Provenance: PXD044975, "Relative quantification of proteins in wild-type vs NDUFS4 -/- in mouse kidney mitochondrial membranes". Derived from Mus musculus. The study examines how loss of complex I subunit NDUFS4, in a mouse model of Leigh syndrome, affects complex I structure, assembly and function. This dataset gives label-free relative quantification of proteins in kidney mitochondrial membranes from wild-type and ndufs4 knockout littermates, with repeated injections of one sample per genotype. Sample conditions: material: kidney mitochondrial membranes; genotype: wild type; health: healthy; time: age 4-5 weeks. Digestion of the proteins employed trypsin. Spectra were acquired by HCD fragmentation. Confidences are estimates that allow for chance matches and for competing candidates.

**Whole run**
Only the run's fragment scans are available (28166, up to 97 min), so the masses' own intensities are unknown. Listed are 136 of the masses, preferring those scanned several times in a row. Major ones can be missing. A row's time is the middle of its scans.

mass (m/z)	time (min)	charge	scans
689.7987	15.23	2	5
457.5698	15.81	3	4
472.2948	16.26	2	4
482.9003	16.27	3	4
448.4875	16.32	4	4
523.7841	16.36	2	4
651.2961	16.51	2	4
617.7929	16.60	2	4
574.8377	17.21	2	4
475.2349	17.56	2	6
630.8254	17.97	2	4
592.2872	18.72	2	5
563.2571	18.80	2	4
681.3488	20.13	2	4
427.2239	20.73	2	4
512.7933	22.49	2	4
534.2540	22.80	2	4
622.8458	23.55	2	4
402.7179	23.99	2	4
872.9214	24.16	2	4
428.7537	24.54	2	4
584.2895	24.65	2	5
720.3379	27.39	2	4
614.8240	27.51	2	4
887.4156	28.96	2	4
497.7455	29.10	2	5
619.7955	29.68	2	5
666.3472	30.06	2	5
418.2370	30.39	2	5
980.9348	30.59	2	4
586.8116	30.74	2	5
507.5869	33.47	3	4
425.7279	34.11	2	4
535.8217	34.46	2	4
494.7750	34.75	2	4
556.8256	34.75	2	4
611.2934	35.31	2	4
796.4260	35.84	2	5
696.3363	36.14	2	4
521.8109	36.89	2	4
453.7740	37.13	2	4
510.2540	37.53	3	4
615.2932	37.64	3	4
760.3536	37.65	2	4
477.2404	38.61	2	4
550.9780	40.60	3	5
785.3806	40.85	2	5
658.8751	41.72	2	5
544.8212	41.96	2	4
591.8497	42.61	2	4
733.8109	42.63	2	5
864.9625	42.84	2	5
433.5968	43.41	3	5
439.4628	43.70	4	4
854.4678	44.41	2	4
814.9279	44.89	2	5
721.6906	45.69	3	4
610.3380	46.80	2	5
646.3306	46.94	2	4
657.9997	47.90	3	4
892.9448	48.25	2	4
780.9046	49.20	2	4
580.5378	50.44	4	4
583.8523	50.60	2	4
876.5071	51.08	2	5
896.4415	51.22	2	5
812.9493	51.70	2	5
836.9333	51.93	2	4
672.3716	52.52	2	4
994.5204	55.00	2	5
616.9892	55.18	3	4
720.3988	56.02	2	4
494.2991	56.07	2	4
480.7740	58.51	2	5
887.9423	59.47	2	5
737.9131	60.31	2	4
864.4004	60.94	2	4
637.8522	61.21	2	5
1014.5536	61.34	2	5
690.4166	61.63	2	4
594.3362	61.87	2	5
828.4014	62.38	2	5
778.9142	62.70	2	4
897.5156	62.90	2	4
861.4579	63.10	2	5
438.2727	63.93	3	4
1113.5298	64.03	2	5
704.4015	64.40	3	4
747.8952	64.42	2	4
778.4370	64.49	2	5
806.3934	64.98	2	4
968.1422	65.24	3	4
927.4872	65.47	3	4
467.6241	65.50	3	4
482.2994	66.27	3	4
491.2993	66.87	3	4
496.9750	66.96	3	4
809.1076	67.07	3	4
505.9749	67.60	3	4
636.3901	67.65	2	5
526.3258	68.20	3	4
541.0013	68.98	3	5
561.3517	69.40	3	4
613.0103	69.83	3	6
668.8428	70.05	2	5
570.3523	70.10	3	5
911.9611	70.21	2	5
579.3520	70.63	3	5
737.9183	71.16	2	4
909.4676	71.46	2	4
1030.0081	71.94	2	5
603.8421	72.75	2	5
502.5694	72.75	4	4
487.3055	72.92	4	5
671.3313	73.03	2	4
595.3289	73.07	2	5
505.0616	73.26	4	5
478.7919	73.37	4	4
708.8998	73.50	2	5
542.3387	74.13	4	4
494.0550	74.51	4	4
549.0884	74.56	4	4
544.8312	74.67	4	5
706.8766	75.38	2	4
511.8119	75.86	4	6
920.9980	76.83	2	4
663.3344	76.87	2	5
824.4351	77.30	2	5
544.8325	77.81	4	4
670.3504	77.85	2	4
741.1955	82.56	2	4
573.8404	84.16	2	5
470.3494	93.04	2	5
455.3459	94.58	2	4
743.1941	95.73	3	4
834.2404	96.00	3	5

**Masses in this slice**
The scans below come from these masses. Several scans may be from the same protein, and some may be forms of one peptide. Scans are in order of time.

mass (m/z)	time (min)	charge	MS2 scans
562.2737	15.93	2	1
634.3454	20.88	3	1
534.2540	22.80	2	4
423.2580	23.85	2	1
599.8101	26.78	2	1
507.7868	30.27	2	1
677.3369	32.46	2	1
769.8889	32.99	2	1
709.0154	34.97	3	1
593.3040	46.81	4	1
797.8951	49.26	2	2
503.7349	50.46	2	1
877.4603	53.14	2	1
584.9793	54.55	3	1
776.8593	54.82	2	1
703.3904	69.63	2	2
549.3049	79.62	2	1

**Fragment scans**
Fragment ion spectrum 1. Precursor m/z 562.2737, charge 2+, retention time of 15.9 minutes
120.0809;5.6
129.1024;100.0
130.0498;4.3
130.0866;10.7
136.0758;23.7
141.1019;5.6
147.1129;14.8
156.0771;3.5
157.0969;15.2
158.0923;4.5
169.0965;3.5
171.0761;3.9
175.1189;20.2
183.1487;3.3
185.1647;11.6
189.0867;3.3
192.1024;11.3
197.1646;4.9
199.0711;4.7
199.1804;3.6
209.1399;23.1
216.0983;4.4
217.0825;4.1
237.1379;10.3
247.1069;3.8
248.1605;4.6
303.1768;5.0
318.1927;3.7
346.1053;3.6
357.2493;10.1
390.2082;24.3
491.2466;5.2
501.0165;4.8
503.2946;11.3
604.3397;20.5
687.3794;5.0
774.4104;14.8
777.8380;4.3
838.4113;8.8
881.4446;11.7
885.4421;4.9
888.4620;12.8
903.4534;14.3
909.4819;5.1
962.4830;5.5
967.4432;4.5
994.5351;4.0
Putative IDs:
1. GVESM(ox)TLSQR, probability 0.99
Ion assignments:
- 129.1024: a(2)
- 157.0969: b(2)
- 158.0923: y(1)-NH3
- 175.1189: y(1)
- 189.0867: int. ES-CO
- 199.0711: int. ES-H2O
- 216.0983: int. SQ
- 217.0825: int. ES
- 303.1768: y(2)
- 390.2082: y(3)
- 503.2946: y(4)
- 604.3397: y(5)
- 687.3794: y(6)-CH4SO
- 774.4104: y(7)-CH4SO
- 838.4113: y(7)
- 903.4534: y(8)-CH4SO
- 967.4432: y(8)

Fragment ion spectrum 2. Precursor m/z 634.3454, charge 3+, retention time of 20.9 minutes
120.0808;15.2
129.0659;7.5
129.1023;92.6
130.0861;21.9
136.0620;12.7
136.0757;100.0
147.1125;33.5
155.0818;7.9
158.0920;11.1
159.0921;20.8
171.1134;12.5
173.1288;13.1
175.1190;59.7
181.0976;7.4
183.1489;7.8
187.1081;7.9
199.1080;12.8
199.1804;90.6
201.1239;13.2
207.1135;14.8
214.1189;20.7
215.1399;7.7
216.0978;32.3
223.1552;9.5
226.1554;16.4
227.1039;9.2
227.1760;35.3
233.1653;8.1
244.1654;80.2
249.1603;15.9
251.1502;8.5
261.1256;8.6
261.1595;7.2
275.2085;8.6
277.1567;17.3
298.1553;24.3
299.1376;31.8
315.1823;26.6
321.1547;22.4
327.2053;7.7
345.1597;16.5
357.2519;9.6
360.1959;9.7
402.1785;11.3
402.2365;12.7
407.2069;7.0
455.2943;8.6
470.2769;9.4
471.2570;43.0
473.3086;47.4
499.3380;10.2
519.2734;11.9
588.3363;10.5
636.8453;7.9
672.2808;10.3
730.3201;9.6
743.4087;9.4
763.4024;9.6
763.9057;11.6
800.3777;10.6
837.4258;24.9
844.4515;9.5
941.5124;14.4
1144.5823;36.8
Putative IDs:
1. ILSQWKPEDSKDPTKK isolated at M+1, probability 0.99
Ion assignments:
- 129.1023: y(1)-H2O
- 130.0861: y(1)-NH3
- 147.1125: y(1)
- 159.0921: immonium W
- 199.1804: a(2)
- 227.1760: b(2)
- 275.2085: y(2)
- 327.2053: int. PTK
- 402.1785: int. SQW
- 402.2365: y(7) 2+
- 455.2943: y(4)-H2O
- 473.3086: y(4)
- 588.3363: y(5)
- 636.8453: y(11) 2+
- 672.2808: int. PEDSKD
- 837.4258: y(14) 2+
- 1144.5823: y(10)

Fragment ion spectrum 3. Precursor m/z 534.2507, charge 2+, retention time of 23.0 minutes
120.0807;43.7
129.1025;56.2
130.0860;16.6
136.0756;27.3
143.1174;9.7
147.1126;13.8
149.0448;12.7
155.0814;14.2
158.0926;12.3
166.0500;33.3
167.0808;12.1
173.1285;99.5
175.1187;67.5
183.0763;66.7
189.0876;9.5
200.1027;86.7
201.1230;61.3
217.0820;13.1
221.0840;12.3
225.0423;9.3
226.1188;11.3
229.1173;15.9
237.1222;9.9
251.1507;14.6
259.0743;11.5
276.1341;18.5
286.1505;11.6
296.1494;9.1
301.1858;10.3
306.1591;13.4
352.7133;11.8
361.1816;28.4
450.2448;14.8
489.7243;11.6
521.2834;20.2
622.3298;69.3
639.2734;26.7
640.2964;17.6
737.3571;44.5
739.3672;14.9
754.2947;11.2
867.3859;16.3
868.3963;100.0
Putative IDs:
1. AQMDTAFQR, probability 0.99
Ion assignments:
- 120.0807: immonium F
- 158.0926: y(1)-NH3
- 175.1187: y(1)
- 183.0763: b(2)-NH3
- 189.0876: int. DT-CO
- 200.1027: b(2)
- 217.0820: int. DT
- 276.1341: int. FQ
- 286.1505: y(2)-NH3
- 450.2448: y(3)
- 489.7243: y(8)-H2O 2+
- 521.2834: y(4)
- 622.3298: y(5)
- 737.3571: y(6)
- 868.3963: y(7)

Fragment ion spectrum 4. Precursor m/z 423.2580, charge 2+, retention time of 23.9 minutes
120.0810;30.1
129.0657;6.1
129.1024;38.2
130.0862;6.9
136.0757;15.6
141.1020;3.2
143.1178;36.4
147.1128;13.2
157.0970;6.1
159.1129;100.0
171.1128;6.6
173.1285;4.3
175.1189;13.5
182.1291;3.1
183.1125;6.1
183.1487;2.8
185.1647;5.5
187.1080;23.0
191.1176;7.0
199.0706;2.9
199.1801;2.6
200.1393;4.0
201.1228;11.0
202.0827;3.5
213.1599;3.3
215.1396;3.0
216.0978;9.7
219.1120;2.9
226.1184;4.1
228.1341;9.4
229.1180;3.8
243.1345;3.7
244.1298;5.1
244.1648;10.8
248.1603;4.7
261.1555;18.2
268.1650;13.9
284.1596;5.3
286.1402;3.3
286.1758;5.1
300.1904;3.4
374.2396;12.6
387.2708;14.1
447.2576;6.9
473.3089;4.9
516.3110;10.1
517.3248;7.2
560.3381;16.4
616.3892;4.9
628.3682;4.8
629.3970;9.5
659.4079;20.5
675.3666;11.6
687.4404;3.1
Putative IDs:
1. SVVSVLNK, probability 0.99
Ion assignments:
- 129.1024: y(1)-H2O
- 130.0862: y(1)-NH3
- 147.1128: y(1)
- 159.1129: a(2)
- 185.1647: int. VL-CO
- 187.1080: b(2)
- 200.1393: int. LN-CO
- 213.1599: int. VL
- 228.1341: int. LN
- 244.1298: y(2)-NH3
- 261.1555: y(2)
- 268.1650: b(3)-H2O
- 286.1758: b(3)
- 300.1904: int. SVL
- 374.2396: y(3)
- 473.3089: y(4)
- 560.3381: y(5)
- 659.4079: y(6)

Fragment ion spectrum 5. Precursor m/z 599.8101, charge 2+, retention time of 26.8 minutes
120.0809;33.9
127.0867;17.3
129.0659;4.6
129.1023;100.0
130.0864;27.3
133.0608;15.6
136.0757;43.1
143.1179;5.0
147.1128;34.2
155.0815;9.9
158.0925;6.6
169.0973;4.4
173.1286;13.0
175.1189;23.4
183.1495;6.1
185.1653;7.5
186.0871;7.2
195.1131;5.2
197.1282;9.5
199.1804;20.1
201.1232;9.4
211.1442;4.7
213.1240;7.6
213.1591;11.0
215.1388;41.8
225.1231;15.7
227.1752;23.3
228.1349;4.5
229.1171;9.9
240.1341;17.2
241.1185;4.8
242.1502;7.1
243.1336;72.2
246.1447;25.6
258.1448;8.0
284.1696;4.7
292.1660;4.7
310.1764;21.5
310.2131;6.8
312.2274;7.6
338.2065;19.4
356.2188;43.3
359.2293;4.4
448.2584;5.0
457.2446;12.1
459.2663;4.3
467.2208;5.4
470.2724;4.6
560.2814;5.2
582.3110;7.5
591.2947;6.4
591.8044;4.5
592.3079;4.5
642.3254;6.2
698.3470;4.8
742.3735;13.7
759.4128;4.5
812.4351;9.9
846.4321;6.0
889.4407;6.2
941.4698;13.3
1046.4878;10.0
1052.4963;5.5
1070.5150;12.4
Putative IDs:
1. KEEGLNAFYK, probability 0.99
Ion assignments:
- 120.0809: immonium F
- 129.1023: y(1)-H2O
- 130.0864: y(1)-NH3
- 136.0757: immonium Y
- 147.1128: y(1)
- 240.1341: b(2)-H2O
- 241.1185: b(2)-NH3
- 258.1448: b(2)
- 292.1660: y(2)-H2O
- 310.1764: y(2)
- 457.2446: y(3)
- 591.2947: p-NH3 2+
- 642.3254: y(5)
- 742.3735: b(7)
- 812.4351: y(7)
- 889.4407: b(8)
- 941.4698: y(8)
- 1052.4963: b(9)
- 1070.5150: y(9)

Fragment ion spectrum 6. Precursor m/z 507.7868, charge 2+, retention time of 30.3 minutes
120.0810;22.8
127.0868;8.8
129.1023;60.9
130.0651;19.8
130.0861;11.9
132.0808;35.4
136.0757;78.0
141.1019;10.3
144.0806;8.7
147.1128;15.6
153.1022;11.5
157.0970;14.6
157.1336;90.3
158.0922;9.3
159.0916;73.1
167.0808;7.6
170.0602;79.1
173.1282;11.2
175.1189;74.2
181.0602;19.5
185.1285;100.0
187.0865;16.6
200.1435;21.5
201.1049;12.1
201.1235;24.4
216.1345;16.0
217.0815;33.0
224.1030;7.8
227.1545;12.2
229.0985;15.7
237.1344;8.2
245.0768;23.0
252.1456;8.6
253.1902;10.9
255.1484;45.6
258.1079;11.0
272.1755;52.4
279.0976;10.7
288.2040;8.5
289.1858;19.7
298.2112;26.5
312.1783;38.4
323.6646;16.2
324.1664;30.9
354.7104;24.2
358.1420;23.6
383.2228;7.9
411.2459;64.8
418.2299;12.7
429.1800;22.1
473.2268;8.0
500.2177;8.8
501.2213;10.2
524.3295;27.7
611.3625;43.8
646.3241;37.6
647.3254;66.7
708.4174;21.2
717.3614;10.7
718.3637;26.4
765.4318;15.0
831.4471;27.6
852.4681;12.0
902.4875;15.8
Putative IDs:
1. IALAPMEAAK, probability 0.99
Ion assignments:
- 129.1023: y(1)-H2O
- 130.0861: y(1)-NH3
- 147.1128: y(1)
- 157.1336: a(2)
- 185.1285: b(2)
- 201.1235: y(2)-NH3
- 289.1858: y(3)
- 298.2112: b(3)
- 323.6646: y(6) 2+
- 358.1420: int. PME
- 418.2299: y(4)
- 429.1800: int. APME
- 500.2177: int. PMEAA
- 646.3241: y(6)
- 717.3614: y(7)

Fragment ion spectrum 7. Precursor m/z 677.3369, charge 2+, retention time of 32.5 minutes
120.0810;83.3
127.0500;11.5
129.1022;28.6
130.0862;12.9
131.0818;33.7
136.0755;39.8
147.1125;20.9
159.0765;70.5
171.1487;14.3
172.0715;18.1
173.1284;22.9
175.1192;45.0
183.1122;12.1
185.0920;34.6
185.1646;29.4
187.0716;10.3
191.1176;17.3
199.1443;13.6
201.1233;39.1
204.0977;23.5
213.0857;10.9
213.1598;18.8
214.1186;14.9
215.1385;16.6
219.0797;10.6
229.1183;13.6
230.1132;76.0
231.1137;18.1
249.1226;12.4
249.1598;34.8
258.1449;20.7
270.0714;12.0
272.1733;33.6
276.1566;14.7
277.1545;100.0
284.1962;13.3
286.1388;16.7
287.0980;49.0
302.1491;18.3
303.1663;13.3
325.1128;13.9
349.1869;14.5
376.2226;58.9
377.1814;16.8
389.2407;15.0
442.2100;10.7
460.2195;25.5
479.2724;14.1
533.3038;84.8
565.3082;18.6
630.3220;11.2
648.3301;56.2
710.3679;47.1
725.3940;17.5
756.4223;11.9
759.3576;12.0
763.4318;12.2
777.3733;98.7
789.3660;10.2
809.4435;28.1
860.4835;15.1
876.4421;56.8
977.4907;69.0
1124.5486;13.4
Putative IDs:
1. SAAFTVEN(deam)GSTIR, probability 0.99
Ion assignments:
- 120.0810: immonium F
- 131.0818: a(2)
- 159.0765: b(2)
- 173.1284: int. TV-CO
- 175.1192: y(1)
- 183.1122: int. TV-H2O
- 201.1233: int. TV
- 215.1385: int. TI
- 229.1183: int. VE
- 230.1132: b(3)
- 231.1137: int. FT-H2O
- 249.1226: int. FT
- 349.1869: a(4)
- 377.1814: b(4)
- 460.2195: b(5)-H2O
- 533.3038: y(5)
- 630.3220: y(6)-H2O
- 648.3301: y(6)
- 759.3576: y(7)-H2O
- 777.3733: y(7)
- 876.4421: y(8)
- 977.4907: y(9)
- 1124.5486: y(10)

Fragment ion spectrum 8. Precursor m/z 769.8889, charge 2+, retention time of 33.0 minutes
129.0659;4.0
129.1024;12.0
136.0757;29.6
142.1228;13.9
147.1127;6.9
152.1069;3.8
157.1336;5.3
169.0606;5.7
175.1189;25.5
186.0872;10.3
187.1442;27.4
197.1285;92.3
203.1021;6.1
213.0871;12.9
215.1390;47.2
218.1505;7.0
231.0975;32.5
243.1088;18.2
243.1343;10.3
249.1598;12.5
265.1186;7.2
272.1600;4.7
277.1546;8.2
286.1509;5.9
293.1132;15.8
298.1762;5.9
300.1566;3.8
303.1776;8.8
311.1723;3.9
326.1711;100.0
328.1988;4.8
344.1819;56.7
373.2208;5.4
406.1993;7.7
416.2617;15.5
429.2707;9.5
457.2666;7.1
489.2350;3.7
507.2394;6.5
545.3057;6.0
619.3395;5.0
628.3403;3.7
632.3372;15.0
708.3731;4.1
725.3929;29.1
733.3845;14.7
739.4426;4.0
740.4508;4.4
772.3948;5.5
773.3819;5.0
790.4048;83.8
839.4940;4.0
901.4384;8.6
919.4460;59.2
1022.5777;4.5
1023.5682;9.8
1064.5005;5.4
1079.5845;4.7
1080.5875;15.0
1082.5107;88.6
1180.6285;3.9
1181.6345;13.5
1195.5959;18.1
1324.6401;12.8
Putative IDs:
1. ITEIYEGTSEIQR, probability 0.99
Ion assignments:
- 136.0757: immonium Y
- 175.1189: y(1)
- 187.1442: a(2)
- 197.1285: b(2)-H2O
- 203.1021: int. TE-CO
- 213.0871: int. TE-H2O
- 215.1390: b(2)
- 231.0975: int. TE
- 243.1343: int. EI
- 249.1598: int. IY-CO
- 265.1186: int. YE-CO
- 277.1546: int. IY
- 286.1509: y(2)-NH3
- 293.1132: int. YE
- 303.1776: y(2)
- 326.1711: b(3)-H2O
- 344.1819: b(3)
- 406.1993: int. EIY
- 416.2617: y(3)
- 429.2707: a(4)
- 457.2666: b(4)
- 545.3057: y(4)
- 632.3372: y(5)
- 733.3845: y(6)
- 772.3948: y(7)-H2O
- 773.3819: y(7)-NH3
- 790.4048: y(7)
- 901.4384: y(8)-H2O
- 919.4460: y(8)
- 1064.5005: y(9)-H2O
- 1082.5107: y(9)
- 1195.5959: y(10)
- 1324.6401: y(11)
Probably mixed in: GQGLTGPSLPPGTPTR, charge 2, m/z 768.41; its peaks: b(2) 186.0872, b(3) 243.1088, y(3) 373.2208, y(6) 628.3403, y(7) 725.3929, y(11) 1079.5845, y(12) 1180.6285

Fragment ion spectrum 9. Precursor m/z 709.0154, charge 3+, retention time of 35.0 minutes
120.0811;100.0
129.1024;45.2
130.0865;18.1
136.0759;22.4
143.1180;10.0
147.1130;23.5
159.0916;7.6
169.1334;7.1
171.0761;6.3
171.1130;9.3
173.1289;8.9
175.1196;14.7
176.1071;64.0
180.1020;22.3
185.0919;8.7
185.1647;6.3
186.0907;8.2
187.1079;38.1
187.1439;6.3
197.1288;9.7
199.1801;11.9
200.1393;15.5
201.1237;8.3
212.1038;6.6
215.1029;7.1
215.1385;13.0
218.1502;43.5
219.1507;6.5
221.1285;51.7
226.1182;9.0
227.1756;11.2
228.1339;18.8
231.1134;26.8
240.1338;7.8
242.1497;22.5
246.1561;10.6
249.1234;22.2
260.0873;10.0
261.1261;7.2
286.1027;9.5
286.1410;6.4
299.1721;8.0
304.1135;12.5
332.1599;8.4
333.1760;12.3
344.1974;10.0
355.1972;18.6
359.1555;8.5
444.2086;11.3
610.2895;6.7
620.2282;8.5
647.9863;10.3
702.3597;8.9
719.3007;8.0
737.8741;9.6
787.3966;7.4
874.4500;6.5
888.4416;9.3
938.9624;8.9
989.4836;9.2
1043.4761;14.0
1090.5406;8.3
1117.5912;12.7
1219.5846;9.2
Putative IDs:
1. FTTSDVAAIETDKEGVQN(deam)AK, probability 0.99
Ion assignments:
- 120.0811: immonium F
- 129.1024: y(1)-H2O
- 130.0865: y(1)-NH3
- 143.1180: int. VA-CO
- 147.1130: y(1)
- 171.1130: int. VA
- 187.1079: int. DV-CO
- 200.1393: y(2)-H2O
- 201.1237: y(2)-NH3
- 215.1029: int. DV
- 218.1502: y(2)
- 221.1285: a(2)
- 228.1339: int. VQ
- 231.1134: b(2)-H2O
- 242.1497: int. VAA
- 249.1234: b(2)
- 286.1027: int. TSD-H2O
- 286.1410: int. DVA
- 304.1135: int. TSD
- 332.1599: b(3)-H2O
- 333.1760: y(3)
- 444.2086: y(4)-NH3
- 610.2895: y(11) 2+
- 702.3597: y(13) 2+
- 737.8741: y(14) 2+
- 787.3966: y(15) 2+
- 874.4500: y(8)
- 888.4416: y(17) 2+
- 938.9624: y(18) 2+
- 989.4836: y(9)
- 1090.5406: y(10)
- 1219.5846: y(11)

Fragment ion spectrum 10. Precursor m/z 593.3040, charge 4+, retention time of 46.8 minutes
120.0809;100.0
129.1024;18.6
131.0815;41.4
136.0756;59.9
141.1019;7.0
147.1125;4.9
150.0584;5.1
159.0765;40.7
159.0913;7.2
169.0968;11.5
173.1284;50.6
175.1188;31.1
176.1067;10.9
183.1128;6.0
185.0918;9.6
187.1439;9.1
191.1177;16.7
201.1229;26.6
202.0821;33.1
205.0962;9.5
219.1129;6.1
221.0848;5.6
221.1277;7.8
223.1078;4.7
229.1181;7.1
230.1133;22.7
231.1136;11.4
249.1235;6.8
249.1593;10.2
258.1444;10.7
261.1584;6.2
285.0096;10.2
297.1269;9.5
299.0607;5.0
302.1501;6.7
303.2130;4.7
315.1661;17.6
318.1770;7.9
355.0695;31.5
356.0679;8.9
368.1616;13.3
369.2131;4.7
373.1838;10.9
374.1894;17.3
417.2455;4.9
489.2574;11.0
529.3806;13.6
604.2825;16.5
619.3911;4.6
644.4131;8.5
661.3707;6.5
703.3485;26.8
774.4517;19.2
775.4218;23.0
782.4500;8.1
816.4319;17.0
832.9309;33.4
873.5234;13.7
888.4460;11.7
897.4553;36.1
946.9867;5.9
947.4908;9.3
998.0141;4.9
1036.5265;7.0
Compared with scan 7, this peptide measures about 1016.53 Da heavier. The peaks in common include scan 7's b(2), b(3) and y(1).
Putative IDs:
1. SAAFTVEN(deam)GSTIRFEDDLIKR, probability 0.95
Ion assignments:
- 120.0809: immonium F
- 131.0815: a(2)
- 159.0765: b(2)
- 175.1188: y(1)
- 230.1133: b(3)
- 303.2130: y(2)
- 529.3806: y(4)
- 644.4131: y(5)
- 775.4218: y(13) 2+
- 832.9309: y(14) 2+
- 888.4460: y(15)-H2O 2+
- 897.4553: y(15) 2+
- 946.9867: y(16) 2+
- 947.4908: y(16) 2+ isotope

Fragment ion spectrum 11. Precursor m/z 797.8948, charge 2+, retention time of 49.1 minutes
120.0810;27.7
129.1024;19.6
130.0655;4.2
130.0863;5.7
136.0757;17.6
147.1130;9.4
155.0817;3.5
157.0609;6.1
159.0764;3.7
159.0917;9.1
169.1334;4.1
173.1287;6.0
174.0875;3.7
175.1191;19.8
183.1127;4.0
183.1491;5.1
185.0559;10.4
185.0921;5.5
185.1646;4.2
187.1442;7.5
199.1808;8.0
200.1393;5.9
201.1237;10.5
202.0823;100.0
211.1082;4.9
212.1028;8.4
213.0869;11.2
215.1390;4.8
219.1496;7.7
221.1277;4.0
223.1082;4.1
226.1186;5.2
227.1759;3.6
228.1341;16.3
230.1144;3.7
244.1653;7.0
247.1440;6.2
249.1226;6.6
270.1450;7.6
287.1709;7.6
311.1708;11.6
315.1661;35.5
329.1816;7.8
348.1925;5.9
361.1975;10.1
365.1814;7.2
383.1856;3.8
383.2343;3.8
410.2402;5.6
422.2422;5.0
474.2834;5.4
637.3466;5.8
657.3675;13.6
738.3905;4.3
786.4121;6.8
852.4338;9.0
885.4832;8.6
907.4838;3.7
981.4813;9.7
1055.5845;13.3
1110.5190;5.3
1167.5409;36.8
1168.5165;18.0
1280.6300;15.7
Putative IDs:
1. SNILGEENTYLWR, probability 0.99
Ion assignments:
- 136.0757: immonium Y
- 159.0917: immonium W
- 174.0875: a(2)
- 175.1191: y(1)
- 185.0559: b(2)-NH3
- 199.1808: int. IL-CO
- 200.1393: int. NI-CO
- 202.0823: b(2)
- 227.1759: int. IL
- 228.1341: int. NI
- 287.1709: a(3)
- 315.1661: b(3)
- 361.1975: y(2)
- 410.2402: b(4)-H2O
- 474.2834: y(3)
- 637.3466: y(4)
- 738.3905: y(5)
- 852.4338: y(6)
- 981.4813: y(7)
- 1110.5190: y(8)
- 1167.5409: y(9)
- 1280.6300: y(10)

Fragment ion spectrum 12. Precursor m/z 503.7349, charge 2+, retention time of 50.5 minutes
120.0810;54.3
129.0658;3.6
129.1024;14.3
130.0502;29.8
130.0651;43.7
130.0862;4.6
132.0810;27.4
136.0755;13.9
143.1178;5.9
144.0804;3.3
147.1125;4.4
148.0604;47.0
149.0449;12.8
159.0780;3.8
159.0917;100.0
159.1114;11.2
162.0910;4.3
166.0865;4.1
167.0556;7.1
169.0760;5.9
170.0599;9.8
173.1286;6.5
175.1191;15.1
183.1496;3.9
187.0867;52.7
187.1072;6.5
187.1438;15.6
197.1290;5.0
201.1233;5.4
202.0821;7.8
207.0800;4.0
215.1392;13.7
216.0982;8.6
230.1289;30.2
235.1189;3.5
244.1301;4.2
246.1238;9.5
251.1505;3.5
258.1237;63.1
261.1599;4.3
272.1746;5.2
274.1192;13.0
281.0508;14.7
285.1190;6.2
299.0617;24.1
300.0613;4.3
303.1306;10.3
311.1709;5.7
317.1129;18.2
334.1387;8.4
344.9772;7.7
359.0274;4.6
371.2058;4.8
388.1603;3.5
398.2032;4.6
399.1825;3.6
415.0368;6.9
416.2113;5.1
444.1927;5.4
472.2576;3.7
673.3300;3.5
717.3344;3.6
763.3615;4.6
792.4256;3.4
Putative IDs:
1. AWITNSWE, probability 0.95
Ion assignments:
- 130.0502: y(1)-H2O
- 148.0604: y(1)
- 159.0917: immonium W
- 230.1289: a(2)
- 258.1237: b(2)
- 285.1190: int. TNS-H2O
- 303.1306: int. TNS
- 334.1387: y(2)
- 371.2058: b(3)
- 388.1603: int. NSW
- 416.2113: int. ITNS
- 472.2576: b(4)
- 673.3300: b(6)

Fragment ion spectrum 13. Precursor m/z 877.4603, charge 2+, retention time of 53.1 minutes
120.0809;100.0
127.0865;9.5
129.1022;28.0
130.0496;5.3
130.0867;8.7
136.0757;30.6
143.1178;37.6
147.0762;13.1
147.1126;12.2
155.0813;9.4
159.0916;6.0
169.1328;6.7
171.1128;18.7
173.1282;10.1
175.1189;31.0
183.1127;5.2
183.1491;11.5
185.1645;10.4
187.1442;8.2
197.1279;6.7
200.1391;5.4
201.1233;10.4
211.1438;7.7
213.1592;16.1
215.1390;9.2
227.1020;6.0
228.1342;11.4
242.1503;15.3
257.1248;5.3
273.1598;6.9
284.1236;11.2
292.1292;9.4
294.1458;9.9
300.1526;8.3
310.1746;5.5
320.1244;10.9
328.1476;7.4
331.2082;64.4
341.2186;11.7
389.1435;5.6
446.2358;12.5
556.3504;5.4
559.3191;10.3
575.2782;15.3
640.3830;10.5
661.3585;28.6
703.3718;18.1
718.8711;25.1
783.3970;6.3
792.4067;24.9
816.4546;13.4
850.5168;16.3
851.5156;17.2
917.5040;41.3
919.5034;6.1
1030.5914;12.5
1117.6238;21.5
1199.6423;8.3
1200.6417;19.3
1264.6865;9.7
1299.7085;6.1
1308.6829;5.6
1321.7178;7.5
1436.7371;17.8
Putative IDs:
1. GIFN(deam)GFSITLKEDGVR, probability 0.99
Ion assignments:
- 120.0809: immonium F
- 143.1178: a(2)
- 171.1128: b(2)
- 173.1282: int. SI-CO
- 175.1189: y(1)
- 183.1127: int. SI-H2O
- 187.1442: int. IT-CO
- 197.1279: int. IT-H2O
- 201.1233: int. SI
- 215.1390: int. IT
- 292.1292: int. GFS
- 320.1244: int. FN(deam)G
- 331.2082: y(3)
- 446.2358: y(4)
- 559.3191: y(10) 2+
- 575.2782: y(5)
- 661.3585: y(12) 2+
- 703.3718: y(6)
- 718.8711: y(13) 2+
- 783.3970: y(14)-H2O 2+
- 792.4067: y(14) 2+
- 816.4546: y(7)
- 917.5040: y(8)
- 1030.5914: y(9)
- 1117.6238: y(10)
- 1264.6865: y(11)
- 1308.6829: b(12)
- 1321.7178: y(12)
- 1436.7371: y(13)

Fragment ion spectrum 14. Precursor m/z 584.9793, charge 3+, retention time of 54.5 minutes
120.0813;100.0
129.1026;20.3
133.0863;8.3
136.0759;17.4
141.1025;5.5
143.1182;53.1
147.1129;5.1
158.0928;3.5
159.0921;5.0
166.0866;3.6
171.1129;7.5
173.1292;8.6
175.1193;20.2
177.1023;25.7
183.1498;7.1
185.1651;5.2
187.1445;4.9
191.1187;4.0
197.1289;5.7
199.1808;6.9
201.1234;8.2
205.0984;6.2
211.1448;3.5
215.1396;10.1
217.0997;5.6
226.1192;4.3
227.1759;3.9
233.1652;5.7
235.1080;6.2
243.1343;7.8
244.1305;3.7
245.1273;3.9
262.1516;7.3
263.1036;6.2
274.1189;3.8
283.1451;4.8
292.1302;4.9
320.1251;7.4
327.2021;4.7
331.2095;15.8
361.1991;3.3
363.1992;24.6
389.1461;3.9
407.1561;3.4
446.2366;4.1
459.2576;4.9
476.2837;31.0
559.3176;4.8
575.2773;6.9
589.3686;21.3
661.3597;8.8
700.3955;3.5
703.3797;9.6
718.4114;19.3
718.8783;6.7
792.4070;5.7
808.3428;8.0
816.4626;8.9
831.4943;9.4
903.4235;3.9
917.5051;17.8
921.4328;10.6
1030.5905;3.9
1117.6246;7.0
Compared with scan 13, the neutral mass is about 0.99 Da lighter. Shared peaks include that scan's y(5), y(6), y(7), y(8), y(9), y(10), y(10) 2+ and y(12) 2+.
Putative IDs:
1. GIFNGFSITLKEDGVR, probability 0.99
Ion assignments:
- 120.0813: immonium F
- 143.1182: a(2)
- 158.0928: y(1)-NH3
- 171.1129: b(2)
- 173.1292: int. SI-CO
- 175.1193: y(1)
- 177.1023: int. GF-CO
- 187.1445: int. IT-CO
- 197.1289: int. IT-H2O
- 201.1234: int. SI
- 205.0984: int. GF
- 215.1396: int. IT
- 217.0997: int. FS-H2O
- 235.1080: int. FS
- 274.1189: int. GFS-H2O
- 292.1302: int. GFS
- 331.2095: y(3)
- 446.2366: y(4)
- 459.2576: y(8) 2+
- 559.3176: y(10) 2+
- 575.2773: y(5)
- 661.3597: y(12) 2+
- 703.3797: y(6)
- 816.4626: y(7)
- 917.5051: y(8)
- 1030.5905: y(9)
- 1117.6246: y(10)

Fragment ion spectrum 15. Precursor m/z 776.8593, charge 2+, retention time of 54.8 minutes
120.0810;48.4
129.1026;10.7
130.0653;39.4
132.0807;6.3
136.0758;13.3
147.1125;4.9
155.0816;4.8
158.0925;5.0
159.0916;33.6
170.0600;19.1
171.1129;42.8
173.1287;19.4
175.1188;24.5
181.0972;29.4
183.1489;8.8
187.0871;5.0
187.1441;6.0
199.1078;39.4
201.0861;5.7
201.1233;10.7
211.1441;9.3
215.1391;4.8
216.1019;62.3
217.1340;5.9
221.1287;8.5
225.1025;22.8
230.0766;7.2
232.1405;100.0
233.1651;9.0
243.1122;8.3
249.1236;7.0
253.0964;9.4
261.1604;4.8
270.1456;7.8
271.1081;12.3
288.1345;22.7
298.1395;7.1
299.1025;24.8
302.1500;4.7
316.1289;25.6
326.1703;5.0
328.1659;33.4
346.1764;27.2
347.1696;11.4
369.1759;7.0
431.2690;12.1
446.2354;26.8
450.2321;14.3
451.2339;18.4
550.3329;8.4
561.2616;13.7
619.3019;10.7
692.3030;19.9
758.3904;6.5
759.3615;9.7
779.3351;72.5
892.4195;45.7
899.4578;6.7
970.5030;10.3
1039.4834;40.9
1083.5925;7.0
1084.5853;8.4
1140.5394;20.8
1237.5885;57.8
Putative IDs:
1. WEPTFLSMDVDGR, probability 0.99
Ion assignments:
- 120.0810: immonium F
- 158.0925: y(1)-NH3
- 159.0916: immonium W
- 171.1129: int. PT-CO
- 173.1287: int. LS-CO
- 175.1188: y(1)
- 181.0972: int. PT-H2O
- 199.1078: int. PT
- 201.1233: int. LS
- 221.1287: int. TF-CO
- 232.1405: y(2)
- 233.1651: int. FL-CO
- 249.1236: int. TF
- 261.1604: int. FL
- 288.1345: a(2)
- 316.1289: b(2)
- 328.1659: int. PTF-H2O
- 346.1764: int. PTF
- 347.1696: y(3)
- 446.2354: y(4)
- 561.2616: y(5)
- 619.3019: y(11) 2+
- 692.3030: y(6)
- 779.3351: y(7)
- 892.4195: y(8)
- 1039.4834: y(9)
- 1140.5394: y(10)
- 1237.5885: y(11)

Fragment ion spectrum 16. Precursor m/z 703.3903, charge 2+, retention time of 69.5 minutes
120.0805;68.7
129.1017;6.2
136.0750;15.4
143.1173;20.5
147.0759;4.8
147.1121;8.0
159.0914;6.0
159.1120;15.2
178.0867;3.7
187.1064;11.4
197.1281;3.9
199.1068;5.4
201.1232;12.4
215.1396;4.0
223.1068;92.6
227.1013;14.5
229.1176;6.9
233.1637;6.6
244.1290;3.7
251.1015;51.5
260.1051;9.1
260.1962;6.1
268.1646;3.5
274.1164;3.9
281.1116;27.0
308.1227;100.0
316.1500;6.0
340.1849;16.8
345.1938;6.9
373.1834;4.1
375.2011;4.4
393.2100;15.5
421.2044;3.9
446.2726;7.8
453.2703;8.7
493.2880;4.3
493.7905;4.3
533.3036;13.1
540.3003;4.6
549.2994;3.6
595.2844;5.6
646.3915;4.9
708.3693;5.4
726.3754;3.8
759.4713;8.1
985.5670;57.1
Putative IDs:
1. SYGIPELLSWLK, probability 0.99
Ion assignments:
- 129.1017: y(1)-H2O
- 136.0750: immonium Y
- 147.1121: y(1)
- 159.0914: immonium W
- 199.1068: int. PE-CO
- 201.1232: int. LS
- 223.1068: a(2)
- 227.1013: int. PE
- 251.1015: b(2)
- 260.1962: y(2)
- 268.1646: int. GIP
- 274.1164: int. SW
- 308.1227: b(3)
- 340.1849: int. IPE
- 393.2100: a(4)
- 421.2044: b(4)
- 446.2726: y(3)
- 453.2703: int. IPEL
- 493.2880: y(8) 2+
- 493.7905: y(8) 2+ isotope
- 533.3036: y(4)
- 540.3003: int. PELLS
- 646.3915: y(5)
- 726.3754: int. PELLSW
- 759.4713: y(6)
- 985.5670: y(8)

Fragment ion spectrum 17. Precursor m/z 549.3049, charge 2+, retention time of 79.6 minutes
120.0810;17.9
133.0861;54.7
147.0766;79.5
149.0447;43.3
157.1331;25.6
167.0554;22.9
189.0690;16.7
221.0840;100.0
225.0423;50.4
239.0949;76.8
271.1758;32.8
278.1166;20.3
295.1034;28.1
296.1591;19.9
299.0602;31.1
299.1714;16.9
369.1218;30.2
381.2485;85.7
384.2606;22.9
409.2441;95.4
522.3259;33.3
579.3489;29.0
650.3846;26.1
Putative IDs:
1. AFDLQIYVK isolated at M+1, probability 0.55
2. something else, probability 0.45
Ion assignments:
- 120.0810: immonium F
- 409.2441: y(3)
- 522.3259: y(4)
- 650.3846: y(5)

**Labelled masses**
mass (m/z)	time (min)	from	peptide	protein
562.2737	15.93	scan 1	GVESM(ox)TLSQR	Acaa1b
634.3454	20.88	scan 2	ILSQWKPEDSKDPTKK isolated at M+1	Aadat
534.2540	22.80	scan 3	AQMDTAFQR	Aadat
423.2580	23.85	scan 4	SVVSVLNK	Slc25a3
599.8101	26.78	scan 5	KEEGLNAFYK	Slc25a3
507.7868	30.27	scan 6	IALAPMEAAK	Slc25a3
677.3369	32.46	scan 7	SAAFTVEN(deam)GSTIR	Aadat
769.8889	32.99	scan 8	ITEIYEGTSEIQR	Acads
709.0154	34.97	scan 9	FTTSDVAAIETDKEGVQN(deam)AK	Hk1
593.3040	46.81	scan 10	SAAFTVEN(deam)GSTIRFEDDLIKR	Aadat
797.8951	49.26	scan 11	SNILGEENTYLWR	Slc25a3
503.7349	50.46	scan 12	AWITNSWE	Acads
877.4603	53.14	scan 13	GIFN(deam)GFSITLKEDGVR	Slc25a3
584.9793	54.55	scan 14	GIFNGFSITLKEDGVR	Slc25a3
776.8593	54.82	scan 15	WEPTFLSMDVDGR	Aadat
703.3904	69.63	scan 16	SYGIPELLSWLK	Aadat
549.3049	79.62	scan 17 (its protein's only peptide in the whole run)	AFDLQIYVK isolated at M+1 (uncertain)	Cdhr3, if the peptide is right (rests on one peptide)

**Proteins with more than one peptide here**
- Scans 2, 3, 7, 10, 15 and 16: 6 peptides of Kynurenine/alpha-aminoadipate aminotransferase, mitochondrial (Aadat, Q9WVM8). These scans cover residues 50-70, 77-88, 174-189, 242-254 and 408-416 of its 425 residues.
- Scans 4, 5, 6, 11, 13 and 14: 5 peptides of Solute carrier family 25 member 3 (Slc25a3, Q8VEM8). These scans cover residues 97-112, 144-156, 173-182, 204-213 and 281-288 of its 357 residues.
- Scans 8 and 12: 2 peptides of Short-chain specific acyl-CoA dehydrogenase, mitochondrial (Acads, Q07417). These scans cover residues 184-191 and 387-399 of its 412 residues.